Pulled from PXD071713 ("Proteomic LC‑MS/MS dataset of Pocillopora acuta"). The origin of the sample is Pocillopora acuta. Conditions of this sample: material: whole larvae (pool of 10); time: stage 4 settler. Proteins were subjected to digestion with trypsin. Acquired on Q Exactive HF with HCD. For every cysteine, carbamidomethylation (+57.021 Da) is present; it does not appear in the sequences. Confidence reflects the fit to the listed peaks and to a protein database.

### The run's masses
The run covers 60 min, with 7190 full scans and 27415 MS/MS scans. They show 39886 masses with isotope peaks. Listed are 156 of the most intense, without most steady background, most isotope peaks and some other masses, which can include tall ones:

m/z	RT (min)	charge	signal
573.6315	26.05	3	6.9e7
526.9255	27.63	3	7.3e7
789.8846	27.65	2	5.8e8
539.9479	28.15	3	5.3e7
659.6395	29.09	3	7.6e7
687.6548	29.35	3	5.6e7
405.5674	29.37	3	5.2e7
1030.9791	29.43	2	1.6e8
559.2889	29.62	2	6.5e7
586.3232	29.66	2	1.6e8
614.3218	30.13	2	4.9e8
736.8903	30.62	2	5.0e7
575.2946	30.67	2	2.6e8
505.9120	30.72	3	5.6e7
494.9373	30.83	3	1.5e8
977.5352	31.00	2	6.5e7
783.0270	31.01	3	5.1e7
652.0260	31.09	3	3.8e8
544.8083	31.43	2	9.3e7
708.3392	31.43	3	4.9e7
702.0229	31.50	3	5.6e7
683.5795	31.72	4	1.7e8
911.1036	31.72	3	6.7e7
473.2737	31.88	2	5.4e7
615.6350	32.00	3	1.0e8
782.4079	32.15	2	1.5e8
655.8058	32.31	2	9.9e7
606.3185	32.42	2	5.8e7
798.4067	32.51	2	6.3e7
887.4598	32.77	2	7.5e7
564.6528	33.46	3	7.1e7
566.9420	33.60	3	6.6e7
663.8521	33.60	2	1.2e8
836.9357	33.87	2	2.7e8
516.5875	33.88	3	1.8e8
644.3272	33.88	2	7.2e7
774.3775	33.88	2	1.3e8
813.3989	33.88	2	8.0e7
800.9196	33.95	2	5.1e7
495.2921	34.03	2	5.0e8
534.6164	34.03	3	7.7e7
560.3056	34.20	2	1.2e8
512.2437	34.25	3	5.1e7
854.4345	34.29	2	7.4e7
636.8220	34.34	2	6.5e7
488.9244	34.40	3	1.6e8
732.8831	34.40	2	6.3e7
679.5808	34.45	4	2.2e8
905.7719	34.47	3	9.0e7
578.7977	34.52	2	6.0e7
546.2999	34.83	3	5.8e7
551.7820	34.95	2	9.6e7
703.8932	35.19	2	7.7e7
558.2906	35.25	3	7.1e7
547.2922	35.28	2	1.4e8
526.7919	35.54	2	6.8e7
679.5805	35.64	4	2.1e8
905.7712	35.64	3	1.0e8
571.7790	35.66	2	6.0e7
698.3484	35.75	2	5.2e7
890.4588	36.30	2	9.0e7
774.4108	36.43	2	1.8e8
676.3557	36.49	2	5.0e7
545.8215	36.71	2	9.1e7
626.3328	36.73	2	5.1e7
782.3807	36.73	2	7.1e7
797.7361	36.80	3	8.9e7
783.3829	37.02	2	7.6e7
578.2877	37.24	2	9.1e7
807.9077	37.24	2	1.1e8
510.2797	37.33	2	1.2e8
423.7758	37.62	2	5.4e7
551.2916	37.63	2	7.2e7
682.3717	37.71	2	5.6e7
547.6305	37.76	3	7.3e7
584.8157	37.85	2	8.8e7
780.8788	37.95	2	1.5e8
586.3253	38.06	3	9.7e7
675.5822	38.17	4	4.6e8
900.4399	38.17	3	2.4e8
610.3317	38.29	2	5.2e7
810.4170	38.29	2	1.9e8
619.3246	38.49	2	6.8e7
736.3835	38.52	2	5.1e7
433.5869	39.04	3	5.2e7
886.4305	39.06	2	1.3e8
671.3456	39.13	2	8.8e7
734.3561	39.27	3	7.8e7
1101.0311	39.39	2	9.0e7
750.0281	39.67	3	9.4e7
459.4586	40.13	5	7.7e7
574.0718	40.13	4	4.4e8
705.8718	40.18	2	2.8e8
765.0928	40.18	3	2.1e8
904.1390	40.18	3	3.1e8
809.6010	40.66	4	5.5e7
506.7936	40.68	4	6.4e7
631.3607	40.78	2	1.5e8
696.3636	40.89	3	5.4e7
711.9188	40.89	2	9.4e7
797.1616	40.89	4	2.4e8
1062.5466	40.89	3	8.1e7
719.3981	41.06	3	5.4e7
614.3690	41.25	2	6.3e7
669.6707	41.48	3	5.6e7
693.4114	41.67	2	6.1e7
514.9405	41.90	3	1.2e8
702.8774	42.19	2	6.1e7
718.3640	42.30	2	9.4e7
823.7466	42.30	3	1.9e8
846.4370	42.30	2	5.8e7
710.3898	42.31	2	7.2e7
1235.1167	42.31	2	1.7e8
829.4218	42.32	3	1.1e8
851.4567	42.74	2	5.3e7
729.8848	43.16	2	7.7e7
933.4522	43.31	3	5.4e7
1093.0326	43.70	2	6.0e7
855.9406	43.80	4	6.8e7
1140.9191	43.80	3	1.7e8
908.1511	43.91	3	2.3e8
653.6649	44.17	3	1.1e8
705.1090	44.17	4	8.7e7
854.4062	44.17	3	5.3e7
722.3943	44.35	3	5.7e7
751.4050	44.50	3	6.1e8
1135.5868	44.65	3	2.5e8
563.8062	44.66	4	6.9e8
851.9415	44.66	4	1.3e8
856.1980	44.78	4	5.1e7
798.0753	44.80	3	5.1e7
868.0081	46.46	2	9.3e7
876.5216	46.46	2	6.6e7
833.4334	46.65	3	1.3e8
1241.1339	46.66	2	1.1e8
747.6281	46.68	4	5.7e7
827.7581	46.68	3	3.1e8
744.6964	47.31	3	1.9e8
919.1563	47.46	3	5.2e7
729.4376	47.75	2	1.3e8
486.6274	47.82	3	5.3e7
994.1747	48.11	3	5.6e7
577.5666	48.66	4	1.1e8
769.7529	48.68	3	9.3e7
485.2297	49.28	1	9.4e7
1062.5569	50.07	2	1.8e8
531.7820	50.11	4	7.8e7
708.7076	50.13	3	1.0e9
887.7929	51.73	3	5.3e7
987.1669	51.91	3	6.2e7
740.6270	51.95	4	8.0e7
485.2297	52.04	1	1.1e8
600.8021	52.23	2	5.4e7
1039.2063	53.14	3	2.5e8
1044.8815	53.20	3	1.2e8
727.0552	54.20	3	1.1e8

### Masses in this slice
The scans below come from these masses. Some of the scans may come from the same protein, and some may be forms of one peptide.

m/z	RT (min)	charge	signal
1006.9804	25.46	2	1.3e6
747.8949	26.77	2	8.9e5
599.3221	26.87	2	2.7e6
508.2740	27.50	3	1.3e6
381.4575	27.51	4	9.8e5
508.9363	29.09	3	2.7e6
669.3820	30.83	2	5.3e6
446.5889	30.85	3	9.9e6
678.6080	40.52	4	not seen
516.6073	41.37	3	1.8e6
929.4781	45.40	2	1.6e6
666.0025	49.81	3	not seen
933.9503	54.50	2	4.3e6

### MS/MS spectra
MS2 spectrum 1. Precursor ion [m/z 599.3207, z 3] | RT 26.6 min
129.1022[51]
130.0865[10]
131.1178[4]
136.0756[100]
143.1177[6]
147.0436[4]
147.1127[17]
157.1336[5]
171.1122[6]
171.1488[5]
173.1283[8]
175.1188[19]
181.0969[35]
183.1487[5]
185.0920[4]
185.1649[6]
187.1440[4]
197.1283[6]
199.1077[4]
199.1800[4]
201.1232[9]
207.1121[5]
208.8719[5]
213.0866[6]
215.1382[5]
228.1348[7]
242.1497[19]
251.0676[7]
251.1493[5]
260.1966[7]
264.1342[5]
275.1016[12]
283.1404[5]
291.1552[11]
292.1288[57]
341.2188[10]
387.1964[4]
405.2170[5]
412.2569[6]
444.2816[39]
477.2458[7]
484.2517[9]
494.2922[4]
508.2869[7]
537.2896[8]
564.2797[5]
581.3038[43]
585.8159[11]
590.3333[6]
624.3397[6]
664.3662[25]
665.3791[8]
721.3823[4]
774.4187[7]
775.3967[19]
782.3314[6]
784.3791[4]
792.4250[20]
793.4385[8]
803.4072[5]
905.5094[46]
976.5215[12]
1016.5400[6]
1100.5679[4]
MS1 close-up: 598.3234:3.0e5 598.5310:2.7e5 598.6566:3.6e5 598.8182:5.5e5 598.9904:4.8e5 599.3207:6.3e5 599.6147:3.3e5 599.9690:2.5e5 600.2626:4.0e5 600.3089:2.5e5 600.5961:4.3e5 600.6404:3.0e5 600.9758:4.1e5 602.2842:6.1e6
Leading candidate: IQVAPDPPPGQIPPPDR at M+2
Confidence: secure
Close rivals: nothing close
Fragment assignments: 175.1188 -> y1; 242.1497 -> b2; 283.1404 -> internal PGQ; 291.1552 -> y5 2+; 341.2188 -> b3; 387.1964 -> y3; 412.2569 -> b4; 477.2458 -> internal PPPGQ; 484.2517 -> y4; 537.2896 -> y10 2+; 564.2797 -> y5-NH3; 581.3038 -> y5; 585.8159 -> y11 2+; 590.3333 -> internal PPPGQI; 624.3397 -> b6; 721.3823 -> b7; 976.5215 -> y9; 1100.5679 -> b11

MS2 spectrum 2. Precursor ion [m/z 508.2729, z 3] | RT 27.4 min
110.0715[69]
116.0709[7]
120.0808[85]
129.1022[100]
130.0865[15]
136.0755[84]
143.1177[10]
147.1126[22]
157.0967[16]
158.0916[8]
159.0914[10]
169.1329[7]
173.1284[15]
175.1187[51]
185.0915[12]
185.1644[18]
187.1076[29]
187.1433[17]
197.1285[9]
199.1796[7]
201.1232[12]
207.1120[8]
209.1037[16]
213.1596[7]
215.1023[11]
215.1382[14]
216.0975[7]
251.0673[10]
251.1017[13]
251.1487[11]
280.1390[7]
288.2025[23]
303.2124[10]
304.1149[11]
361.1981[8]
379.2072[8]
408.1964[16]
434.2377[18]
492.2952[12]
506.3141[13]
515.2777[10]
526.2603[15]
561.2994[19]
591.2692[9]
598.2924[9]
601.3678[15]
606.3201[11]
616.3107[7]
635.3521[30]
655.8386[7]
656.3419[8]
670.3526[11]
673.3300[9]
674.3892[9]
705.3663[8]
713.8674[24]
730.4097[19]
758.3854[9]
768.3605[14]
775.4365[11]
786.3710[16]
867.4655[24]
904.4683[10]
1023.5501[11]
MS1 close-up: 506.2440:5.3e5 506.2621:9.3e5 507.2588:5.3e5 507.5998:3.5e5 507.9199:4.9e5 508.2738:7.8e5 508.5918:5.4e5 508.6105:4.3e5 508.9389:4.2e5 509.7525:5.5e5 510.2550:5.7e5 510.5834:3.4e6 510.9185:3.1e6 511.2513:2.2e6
Leading candidate: YKDVLETLEEKR
Confidence: secure
Close rivals: nothing close
Fragment assignments: 136.0755 -> immonium Y; 158.0916 -> y1-NH3; 175.1187 -> y1; 303.2124 -> y2; 379.2072 -> y6-H2O 2+; 561.2994 -> y4; 674.3892 -> y5; 775.4365 -> y6; 904.4683 -> y7

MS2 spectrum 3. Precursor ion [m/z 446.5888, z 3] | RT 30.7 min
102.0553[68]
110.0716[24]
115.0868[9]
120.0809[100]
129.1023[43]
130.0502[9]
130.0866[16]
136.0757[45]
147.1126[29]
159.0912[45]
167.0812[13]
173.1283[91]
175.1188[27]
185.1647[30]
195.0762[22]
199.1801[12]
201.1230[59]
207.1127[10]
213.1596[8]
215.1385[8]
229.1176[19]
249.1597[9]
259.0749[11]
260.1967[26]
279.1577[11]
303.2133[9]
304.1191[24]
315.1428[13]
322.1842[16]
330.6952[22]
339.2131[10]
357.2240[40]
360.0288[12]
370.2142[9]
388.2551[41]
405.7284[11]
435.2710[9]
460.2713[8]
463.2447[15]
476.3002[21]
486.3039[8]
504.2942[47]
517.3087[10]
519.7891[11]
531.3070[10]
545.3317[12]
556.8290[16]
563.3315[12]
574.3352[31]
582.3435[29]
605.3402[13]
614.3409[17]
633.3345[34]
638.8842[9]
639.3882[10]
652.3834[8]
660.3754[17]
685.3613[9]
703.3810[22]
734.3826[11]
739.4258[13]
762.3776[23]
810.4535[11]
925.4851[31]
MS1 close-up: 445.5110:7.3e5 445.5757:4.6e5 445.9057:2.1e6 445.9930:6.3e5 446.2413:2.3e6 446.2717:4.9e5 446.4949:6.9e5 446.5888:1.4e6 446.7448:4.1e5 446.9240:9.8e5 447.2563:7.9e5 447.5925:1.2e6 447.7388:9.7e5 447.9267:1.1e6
Leading candidate: SIVIDASGHLLGR
Confidence: secure
Close rivals: nothing close
Fragment assignments: 110.0716 -> immonium H; 173.1283 -> a2; 175.1188 -> y1; 201.1230 -> b2; 370.2142 -> y7 2+; 405.7284 -> y8 2+; 463.2447 -> y9 2+; 519.7891 -> y10 2+; 652.3834 -> y6; 739.4258 -> y7; 810.4535 -> y8; 925.4851 -> y9

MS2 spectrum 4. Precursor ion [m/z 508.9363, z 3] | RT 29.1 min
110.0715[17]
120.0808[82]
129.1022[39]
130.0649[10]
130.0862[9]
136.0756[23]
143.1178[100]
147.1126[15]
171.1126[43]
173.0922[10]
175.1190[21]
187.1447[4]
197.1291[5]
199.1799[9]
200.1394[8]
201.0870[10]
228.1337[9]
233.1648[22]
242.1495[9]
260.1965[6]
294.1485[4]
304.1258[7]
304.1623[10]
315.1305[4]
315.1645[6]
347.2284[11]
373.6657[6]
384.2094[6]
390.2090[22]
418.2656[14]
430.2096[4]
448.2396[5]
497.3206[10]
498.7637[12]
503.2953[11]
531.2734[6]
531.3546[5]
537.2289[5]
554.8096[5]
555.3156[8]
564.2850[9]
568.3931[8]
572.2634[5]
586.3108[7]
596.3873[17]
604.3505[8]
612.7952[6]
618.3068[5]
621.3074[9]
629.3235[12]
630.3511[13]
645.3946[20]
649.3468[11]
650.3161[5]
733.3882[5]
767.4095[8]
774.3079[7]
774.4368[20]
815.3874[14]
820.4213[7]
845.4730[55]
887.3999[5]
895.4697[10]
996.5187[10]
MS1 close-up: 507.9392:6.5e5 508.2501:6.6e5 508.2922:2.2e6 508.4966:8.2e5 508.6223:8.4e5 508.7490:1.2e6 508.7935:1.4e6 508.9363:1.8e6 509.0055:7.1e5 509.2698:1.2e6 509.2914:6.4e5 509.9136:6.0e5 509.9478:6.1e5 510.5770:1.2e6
Leading candidate: GIINMTGAHVELNR
Confidence: secure
Close rivals: nothing close
Fragment assignments: 110.0715 -> immonium H; 143.1178 -> a2; 171.1126 -> b2; 175.1190 -> y1; 384.2094 -> y6 2+; 448.2396 -> y8 2+; 498.7637 -> y9 2+; 564.2850 -> y10 2+; 612.7952 -> y11-NH3 2+; 621.3074 -> y11 2+; 630.3511 -> y5; 767.4095 -> y6; 895.4697 -> y8; 996.5187 -> y9
Probably mixed in: GLAENIASLK (2+), giving 147.1126 -> y1; 242.1495 -> b3; 260.1965 -> y2; 347.2284 -> y3; 418.2656 -> y4; 645.3946 -> y6; 774.4368 -> y7; 845.4730 -> y8

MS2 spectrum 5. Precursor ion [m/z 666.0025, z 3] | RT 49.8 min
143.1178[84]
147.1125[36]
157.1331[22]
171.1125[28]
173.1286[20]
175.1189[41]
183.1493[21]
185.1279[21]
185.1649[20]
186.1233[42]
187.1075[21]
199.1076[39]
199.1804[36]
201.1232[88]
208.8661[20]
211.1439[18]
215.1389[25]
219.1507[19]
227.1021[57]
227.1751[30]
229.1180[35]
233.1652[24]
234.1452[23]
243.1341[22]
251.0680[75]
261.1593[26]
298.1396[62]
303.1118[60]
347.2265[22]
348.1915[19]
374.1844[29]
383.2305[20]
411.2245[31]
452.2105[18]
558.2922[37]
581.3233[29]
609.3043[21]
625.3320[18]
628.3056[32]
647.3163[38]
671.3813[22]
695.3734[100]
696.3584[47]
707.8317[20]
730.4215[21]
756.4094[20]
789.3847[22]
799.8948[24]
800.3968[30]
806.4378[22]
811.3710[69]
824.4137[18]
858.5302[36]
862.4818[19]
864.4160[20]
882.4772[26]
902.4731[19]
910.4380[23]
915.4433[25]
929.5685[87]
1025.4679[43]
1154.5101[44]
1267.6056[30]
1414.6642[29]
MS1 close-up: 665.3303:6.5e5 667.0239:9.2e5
Leading candidate: GIPEALFLEDVDDFMRK at M+1
Confidence: secure
Close rivals: nothing close
Fragment assignments: 143.1178 -> a2; 147.1125 -> y1; 171.1125 -> b2; 298.1396 -> internal PEA; 411.2245 -> internal IPEA; 558.2922 -> internal PEALF; 581.3233 -> b6; 696.3584 -> y5; 707.8317 -> y11 2+; 799.8948 -> y13 2+; 800.3968 -> y13 2+ M+1; 811.3710 -> y6; 864.4160 -> y14 2+; 910.4380 -> y7; 1025.4679 -> y8; 1154.5101 -> y9; 1267.6056 -> y10; 1414.6642 -> b13

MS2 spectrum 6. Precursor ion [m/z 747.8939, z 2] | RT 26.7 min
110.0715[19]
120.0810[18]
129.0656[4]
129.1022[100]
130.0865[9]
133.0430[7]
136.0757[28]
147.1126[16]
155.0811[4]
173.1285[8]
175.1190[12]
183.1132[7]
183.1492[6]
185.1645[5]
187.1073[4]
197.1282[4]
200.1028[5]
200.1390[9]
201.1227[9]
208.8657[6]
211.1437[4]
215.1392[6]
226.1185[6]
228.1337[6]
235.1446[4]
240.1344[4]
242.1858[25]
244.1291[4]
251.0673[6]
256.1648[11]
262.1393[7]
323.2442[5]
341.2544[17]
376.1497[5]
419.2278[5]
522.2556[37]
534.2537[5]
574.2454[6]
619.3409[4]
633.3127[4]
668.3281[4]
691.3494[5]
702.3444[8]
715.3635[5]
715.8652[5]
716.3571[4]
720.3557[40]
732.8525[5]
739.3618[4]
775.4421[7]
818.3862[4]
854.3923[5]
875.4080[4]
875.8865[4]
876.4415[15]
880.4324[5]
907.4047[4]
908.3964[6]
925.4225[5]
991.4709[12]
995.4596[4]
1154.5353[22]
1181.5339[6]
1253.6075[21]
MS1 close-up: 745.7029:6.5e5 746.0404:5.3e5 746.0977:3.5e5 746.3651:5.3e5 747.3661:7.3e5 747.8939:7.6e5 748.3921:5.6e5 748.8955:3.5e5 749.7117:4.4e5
Leading candidate: LKVYDGVPTPYDK
Confidence: secure
Close rivals: nothing close
Fragment assignments: 129.1022 -> y1-H2O; 130.0865 -> y1-NH3; 136.0757 -> immonium Y; 147.1126 -> y1; 197.1282 -> internal VP; 242.1858 -> b2; 244.1291 -> y2-H2O; 262.1393 -> y2; 323.2442 -> b3-H2O; 341.2544 -> b3; 376.1497 -> internal PYD; 522.2556 -> y4; 619.3409 -> b5; 691.3494 -> y12 2+; 702.3444 -> y6-H2O; 720.3557 -> y6; 876.4415 -> y8; 991.4709 -> y9; 1154.5353 -> y10; 1253.6075 -> y11

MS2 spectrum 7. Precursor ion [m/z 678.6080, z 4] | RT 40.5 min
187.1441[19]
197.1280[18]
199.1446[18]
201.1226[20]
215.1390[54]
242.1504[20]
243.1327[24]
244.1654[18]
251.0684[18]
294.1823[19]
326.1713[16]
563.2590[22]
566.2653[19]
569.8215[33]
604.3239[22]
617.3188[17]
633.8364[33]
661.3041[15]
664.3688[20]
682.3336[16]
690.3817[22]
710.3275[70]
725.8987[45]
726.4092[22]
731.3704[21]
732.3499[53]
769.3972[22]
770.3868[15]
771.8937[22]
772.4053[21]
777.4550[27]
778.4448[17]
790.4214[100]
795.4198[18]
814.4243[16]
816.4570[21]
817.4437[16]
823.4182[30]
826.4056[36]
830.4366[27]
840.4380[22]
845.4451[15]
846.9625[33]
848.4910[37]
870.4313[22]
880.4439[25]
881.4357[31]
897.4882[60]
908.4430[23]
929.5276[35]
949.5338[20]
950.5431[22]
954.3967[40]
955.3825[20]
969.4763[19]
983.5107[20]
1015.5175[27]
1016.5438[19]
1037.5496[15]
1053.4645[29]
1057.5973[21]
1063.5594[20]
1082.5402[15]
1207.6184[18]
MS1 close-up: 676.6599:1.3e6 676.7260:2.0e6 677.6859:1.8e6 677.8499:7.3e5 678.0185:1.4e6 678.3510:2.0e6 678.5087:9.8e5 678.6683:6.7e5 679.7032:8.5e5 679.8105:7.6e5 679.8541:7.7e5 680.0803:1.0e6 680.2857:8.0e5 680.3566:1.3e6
Leading candidate: not identified

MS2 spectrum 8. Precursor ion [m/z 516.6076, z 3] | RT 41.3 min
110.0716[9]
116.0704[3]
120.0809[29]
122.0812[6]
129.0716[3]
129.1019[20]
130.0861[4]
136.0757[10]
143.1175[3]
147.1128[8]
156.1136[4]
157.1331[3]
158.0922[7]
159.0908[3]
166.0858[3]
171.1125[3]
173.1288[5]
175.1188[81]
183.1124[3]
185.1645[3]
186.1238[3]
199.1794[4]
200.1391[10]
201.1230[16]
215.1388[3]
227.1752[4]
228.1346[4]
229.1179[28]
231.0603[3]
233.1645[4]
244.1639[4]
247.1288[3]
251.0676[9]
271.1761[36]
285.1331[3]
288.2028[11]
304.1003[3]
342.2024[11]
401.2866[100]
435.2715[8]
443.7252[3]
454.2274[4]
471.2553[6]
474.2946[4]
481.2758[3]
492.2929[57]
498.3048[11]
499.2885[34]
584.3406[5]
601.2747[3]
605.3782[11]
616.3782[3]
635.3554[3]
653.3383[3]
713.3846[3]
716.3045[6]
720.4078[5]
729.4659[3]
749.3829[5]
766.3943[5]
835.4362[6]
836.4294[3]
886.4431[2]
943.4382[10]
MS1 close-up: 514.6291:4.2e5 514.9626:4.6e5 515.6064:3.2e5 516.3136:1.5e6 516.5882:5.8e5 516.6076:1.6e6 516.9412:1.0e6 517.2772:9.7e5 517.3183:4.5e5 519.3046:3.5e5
Leading candidate: NLKDIEDDLGFLR
Confidence: secure
Close rivals: nothing close
Fragment assignments: 120.0809 -> immonium F; 143.1175 -> internal LG-CO; 158.0922 -> y1-NH3; 171.1125 -> internal LG; 175.1188 -> y1; 200.1391 -> a2; 201.1230 -> internal DI-CO; 228.1346 -> b2; 229.1179 -> internal DI; 231.0603 -> internal DD; 271.1761 -> y2-NH3; 288.2028 -> y2; 435.2715 -> y3; 454.2274 -> b4-NH3; 471.2553 -> b4; 492.2929 -> y4; 584.3406 -> b5; 605.3782 -> y5; 713.3846 -> b6; 720.4078 -> y6; 835.4362 -> y7; 943.4382 -> b8

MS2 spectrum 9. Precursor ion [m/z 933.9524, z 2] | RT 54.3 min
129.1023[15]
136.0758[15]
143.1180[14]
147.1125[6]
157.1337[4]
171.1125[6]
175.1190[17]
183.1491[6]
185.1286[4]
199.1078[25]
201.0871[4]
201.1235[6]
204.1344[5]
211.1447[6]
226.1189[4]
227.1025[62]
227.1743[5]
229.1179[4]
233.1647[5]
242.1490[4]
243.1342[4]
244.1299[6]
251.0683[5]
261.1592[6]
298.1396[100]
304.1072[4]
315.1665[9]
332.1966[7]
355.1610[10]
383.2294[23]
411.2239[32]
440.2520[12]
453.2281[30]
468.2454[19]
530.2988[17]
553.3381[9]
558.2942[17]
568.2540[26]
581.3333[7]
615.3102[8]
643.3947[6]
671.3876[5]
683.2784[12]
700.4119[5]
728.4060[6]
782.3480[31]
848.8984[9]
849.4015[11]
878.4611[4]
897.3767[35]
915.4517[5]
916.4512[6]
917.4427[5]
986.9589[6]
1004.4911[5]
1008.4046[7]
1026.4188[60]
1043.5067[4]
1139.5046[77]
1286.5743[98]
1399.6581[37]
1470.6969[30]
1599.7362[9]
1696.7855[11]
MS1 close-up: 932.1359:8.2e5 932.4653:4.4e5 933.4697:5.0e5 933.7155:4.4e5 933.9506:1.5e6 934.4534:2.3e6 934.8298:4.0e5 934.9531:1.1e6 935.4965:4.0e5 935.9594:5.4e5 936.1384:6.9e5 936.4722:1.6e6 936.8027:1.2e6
Leading candidate: GIPEALFLEDVDDFMR
Confidence: secure
Close rivals: nothing close
Fragment assignments: 143.1180 -> a2; 157.1337 -> internal AL-CO; 171.1125 -> b2; 175.1190 -> y1; 183.1491 -> internal IP-CO; 185.1286 -> internal AL; 199.1078 -> internal PE-CO; 201.0871 -> internal EA; 211.1447 -> internal IP; 227.1025 -> internal PE; 233.1647 -> internal LF-CO; 243.1342 -> internal LE; 261.1592 -> internal LF; 298.1396 -> internal PEA; 332.1966 -> internal ALF; 411.2239 -> internal IPEA; 440.2520 -> a5; 453.2281 -> y3; 468.2454 -> b5; 553.3381 -> a6; 558.2942 -> internal PEALF; 568.2540 -> y4; 581.3333 -> b6; 683.2784 -> y5; 782.3480 -> y6; 848.8984 -> y14 2+; 849.4015 -> y14 2+ M+1; 897.3767 -> y7; 1008.4046 -> y8-H2O; 1026.4188 -> y8; 1139.5046 -> y9; 1286.5743 -> y10; 1399.6581 -> y11; 1470.6969 -> y12; 1599.7362 -> y13; 1696.7855 -> y14

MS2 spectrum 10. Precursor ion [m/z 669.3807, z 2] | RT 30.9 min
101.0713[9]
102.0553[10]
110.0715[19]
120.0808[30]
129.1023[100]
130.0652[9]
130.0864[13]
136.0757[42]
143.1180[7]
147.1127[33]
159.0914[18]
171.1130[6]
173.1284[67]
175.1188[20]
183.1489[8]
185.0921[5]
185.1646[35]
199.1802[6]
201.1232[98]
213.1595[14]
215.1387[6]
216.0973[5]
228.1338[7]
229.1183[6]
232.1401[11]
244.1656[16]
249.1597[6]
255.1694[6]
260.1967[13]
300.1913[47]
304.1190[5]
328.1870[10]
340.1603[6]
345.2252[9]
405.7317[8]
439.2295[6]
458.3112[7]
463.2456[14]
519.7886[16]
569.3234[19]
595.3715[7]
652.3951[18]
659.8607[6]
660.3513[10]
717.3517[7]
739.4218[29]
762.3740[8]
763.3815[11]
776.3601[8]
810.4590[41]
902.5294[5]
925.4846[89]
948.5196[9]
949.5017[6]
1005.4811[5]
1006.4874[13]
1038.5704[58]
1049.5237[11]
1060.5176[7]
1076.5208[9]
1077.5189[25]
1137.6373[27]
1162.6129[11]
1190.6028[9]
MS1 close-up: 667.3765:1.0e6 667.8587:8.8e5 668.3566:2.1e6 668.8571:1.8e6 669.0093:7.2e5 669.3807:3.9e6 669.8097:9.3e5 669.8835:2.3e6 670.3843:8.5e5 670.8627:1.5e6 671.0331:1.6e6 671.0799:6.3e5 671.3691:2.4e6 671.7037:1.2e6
Same neutral mass as scan 3, in a different charge state and at about the same time. Recurring here: that scan's y1, y6, y7, y8, y8 2+, y9, y9 2+ and y10 2+.
Leading candidate: SIVIDASGHLLGR
Confidence: secure
Close rivals: nothing close
Fragment assignments: 110.0715 -> immonium H; 143.1180 -> internal LG-CO; 171.1130 -> internal LG; 173.1284 -> a2; 175.1188 -> y1; 185.1646 -> internal IV-CO; 201.1232 -> b2; 213.1595 -> internal IV; 216.0973 -> internal ASG; 229.1183 -> internal ID; 232.1401 -> y2; 300.1913 -> b3; 328.1870 -> internal VID; 345.2252 -> y3; 405.7317 -> y8 2+; 458.3112 -> y4; 463.2456 -> y9 2+; 519.7886 -> y10 2+; 569.3234 -> y11 2+; 595.3715 -> y5; 652.3951 -> y6; 739.4218 -> y7; 810.4590 -> y8; 925.4846 -> y9; 1038.5704 -> y10; 1137.6373 -> y11

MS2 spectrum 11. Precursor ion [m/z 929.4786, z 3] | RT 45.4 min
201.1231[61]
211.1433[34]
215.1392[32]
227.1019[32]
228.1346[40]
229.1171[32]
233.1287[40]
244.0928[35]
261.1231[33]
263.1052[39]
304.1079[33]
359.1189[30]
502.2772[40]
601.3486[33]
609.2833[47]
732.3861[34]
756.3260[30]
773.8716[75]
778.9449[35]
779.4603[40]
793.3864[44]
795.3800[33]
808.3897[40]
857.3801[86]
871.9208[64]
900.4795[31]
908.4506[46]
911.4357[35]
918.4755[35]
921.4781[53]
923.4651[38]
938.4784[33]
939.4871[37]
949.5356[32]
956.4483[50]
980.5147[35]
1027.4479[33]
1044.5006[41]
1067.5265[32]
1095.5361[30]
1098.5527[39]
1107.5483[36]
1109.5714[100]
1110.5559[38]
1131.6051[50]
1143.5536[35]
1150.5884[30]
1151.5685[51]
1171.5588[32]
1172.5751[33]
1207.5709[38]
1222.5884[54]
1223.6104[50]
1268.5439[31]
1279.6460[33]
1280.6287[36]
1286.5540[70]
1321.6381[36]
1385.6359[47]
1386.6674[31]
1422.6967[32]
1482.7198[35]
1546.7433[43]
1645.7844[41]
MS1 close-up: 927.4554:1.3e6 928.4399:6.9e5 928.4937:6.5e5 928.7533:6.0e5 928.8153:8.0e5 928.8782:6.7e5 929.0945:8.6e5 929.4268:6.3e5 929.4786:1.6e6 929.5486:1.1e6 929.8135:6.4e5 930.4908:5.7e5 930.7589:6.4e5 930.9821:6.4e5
Leading candidate: HTASLIFLHGLGDTGLGWSAGFEEIR at M+2
Confidence: uncertain
Close rivals: nothing close
Fragment assignments: 732.3861 -> b14 2+; 908.4506 -> y8; 1151.5685 -> y10; 1321.6381 -> y12; 1422.6967 -> y13

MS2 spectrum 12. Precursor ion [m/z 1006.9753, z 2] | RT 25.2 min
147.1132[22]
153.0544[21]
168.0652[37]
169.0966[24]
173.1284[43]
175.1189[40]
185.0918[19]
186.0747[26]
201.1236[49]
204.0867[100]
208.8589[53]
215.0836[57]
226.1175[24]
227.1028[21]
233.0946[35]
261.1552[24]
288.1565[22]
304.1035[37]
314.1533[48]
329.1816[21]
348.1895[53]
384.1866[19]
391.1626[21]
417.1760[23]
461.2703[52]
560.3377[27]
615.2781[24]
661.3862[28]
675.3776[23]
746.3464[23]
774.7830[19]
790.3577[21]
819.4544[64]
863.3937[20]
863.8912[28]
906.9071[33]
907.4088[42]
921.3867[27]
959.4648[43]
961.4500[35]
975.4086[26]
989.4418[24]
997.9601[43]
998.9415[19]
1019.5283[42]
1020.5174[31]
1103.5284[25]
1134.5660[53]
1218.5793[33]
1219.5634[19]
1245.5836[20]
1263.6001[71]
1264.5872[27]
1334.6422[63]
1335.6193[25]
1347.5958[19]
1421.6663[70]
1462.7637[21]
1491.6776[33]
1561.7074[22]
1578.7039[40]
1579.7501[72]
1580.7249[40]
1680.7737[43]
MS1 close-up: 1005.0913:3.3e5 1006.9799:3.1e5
Leading candidate: SLSFSGSEDEEGIKTAAER
Confidence: probable
Close rivals: nothing close
Fragment assignments: 173.1284 -> a2; 175.1189 -> y1; 201.1236 -> b2; 288.1565 -> b3; 675.3776 -> y6; 746.3464 -> y14 2+; 863.3937 -> y16 2+; 863.8912 -> y16 2+ M+1; 906.9071 -> y17 2+; 907.4088 -> y17 2+ M+1; 997.9601 -> prec-H2O 2+; 1218.5793 -> y11; 1491.6776 -> y14; 1561.7074 -> y15-NH3; 1578.7039 -> y15
Probably mixed in: MTVTGTSAEDAEGTTVLSNK (2+), giving 147.1132 -> y1; 233.0946 -> b2; 261.1552 -> y2; 461.2703 -> y4; 560.3377 -> y5; 661.3862 -> y6; 819.4544 -> y8; 1019.5283 -> y10; 1263.6001 -> y12; 1334.6422 -> y13; 1421.6663 -> y14; 1680.7737 -> y17

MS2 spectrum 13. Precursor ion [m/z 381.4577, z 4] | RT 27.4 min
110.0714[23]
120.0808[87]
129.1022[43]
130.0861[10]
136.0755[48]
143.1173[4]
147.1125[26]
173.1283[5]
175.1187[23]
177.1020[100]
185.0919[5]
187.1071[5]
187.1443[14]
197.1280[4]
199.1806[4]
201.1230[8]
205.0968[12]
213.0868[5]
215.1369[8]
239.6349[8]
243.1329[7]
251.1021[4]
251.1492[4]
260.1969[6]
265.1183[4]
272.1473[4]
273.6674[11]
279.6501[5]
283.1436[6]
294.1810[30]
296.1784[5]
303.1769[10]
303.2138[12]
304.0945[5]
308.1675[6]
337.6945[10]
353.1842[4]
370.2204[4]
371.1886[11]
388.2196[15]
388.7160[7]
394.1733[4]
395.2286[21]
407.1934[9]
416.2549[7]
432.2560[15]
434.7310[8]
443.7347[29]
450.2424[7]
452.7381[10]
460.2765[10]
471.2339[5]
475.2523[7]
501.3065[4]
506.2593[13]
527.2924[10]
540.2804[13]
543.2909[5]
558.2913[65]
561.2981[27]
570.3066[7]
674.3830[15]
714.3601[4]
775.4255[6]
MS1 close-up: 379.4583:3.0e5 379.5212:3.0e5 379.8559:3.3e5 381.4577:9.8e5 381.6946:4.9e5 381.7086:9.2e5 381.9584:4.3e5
Same neutral mass as scan 2, in a different charge state and at about the same time. The peaks in common include that scan's y1, y2, y4, y5 and y6.
Leading candidate: YKDVLETLEEKR
Confidence: secure
Close rivals: nothing close
Fragment assignments: 136.0755 -> immonium Y; 175.1187 -> y1; 272.1473 -> y4-H2O 2+; 303.2138 -> y2; 337.6945 -> y5 2+; 388.2196 -> y6 2+; 407.1934 -> b3; 432.2560 -> y3; 443.7347 -> y7-H2O 2+; 450.2424 -> b11 3+; 452.7381 -> y7 2+; 506.2593 -> b4; 543.2909 -> y4-H2O; 561.2981 -> y4; 674.3830 -> y5; 775.4255 -> y6

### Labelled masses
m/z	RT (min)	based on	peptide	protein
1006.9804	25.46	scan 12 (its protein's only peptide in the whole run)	SLSFSGSEDEEGIKTAAER	palmitoyl-protein hydrolase (A0A3M6TTY6) (rests on one peptide)
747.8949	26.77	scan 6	LKVYDGVPTPYDK	Large ribosomal subunit protein uL13 (A0A3M6T5V3)
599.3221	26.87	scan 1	IQVAPDPPPGQIPPPDR at M+2	K Homology domain-containing protein (A0A3M6U110)
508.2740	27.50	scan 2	YKDVLETLEEKR	Large ribosomal subunit protein uL13 (A0A3M6T5V3)
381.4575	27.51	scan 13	YKDVLETLEEKR	Large ribosomal subunit protein uL13 (A0A3M6T5V3)
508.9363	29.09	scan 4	GIINMTGAHVELNR	K Homology domain-containing protein (A0A3M6U110)
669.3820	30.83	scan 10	SIVIDASGHLLGR	Large ribosomal subunit protein uL13 (A0A3M6T5V3)
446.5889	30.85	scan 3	SIVIDASGHLLGR	Large ribosomal subunit protein uL13 (A0A3M6T5V3)
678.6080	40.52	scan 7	unknown	-
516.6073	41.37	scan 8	NLKDIEDDLGFLR	Prefoldin subunit 3 (A0A3M6V1L1)
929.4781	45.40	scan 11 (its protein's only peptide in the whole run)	HTASLIFLHGLGDTGLGWSAGFEEIR at M+2 (uncertain)	palmitoyl-protein hydrolase (A0A3M6TTY6), if the peptide is right (rests on one peptide)
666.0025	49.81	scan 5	GIPEALFLEDVDDFMRK at M+1	Prefoldin subunit 3 (A0A3M6V1L1)
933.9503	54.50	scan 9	GIPEALFLEDVDDFMR	Prefoldin subunit 3 (A0A3M6V1L1)

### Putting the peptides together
- Scans 1 and 4: 2 peptides of K Homology domain-containing protein (pdam_00022815, A0A3M6U110, Pocillopora damicornis). These scans cover residues 153-169 and 423-436 of its 551 residues.
- Scans 2, 3, 6, 10 and 13: 3 peptides of Large ribosomal subunit protein uL13 (pdam_00008961, A0A3M6T5V3, Pocillopora damicornis). These scans cover residues 6-18, 102-114 and 149-160 of its 181 residues.
- Scans 5, 8 and 9: 3 peptides of Prefoldin subunit 3 (pdam_00007334, A0A3M6V1L1, Pocillopora damicornis). These scans cover residues 27-43 and 157-169 of its 199 residues.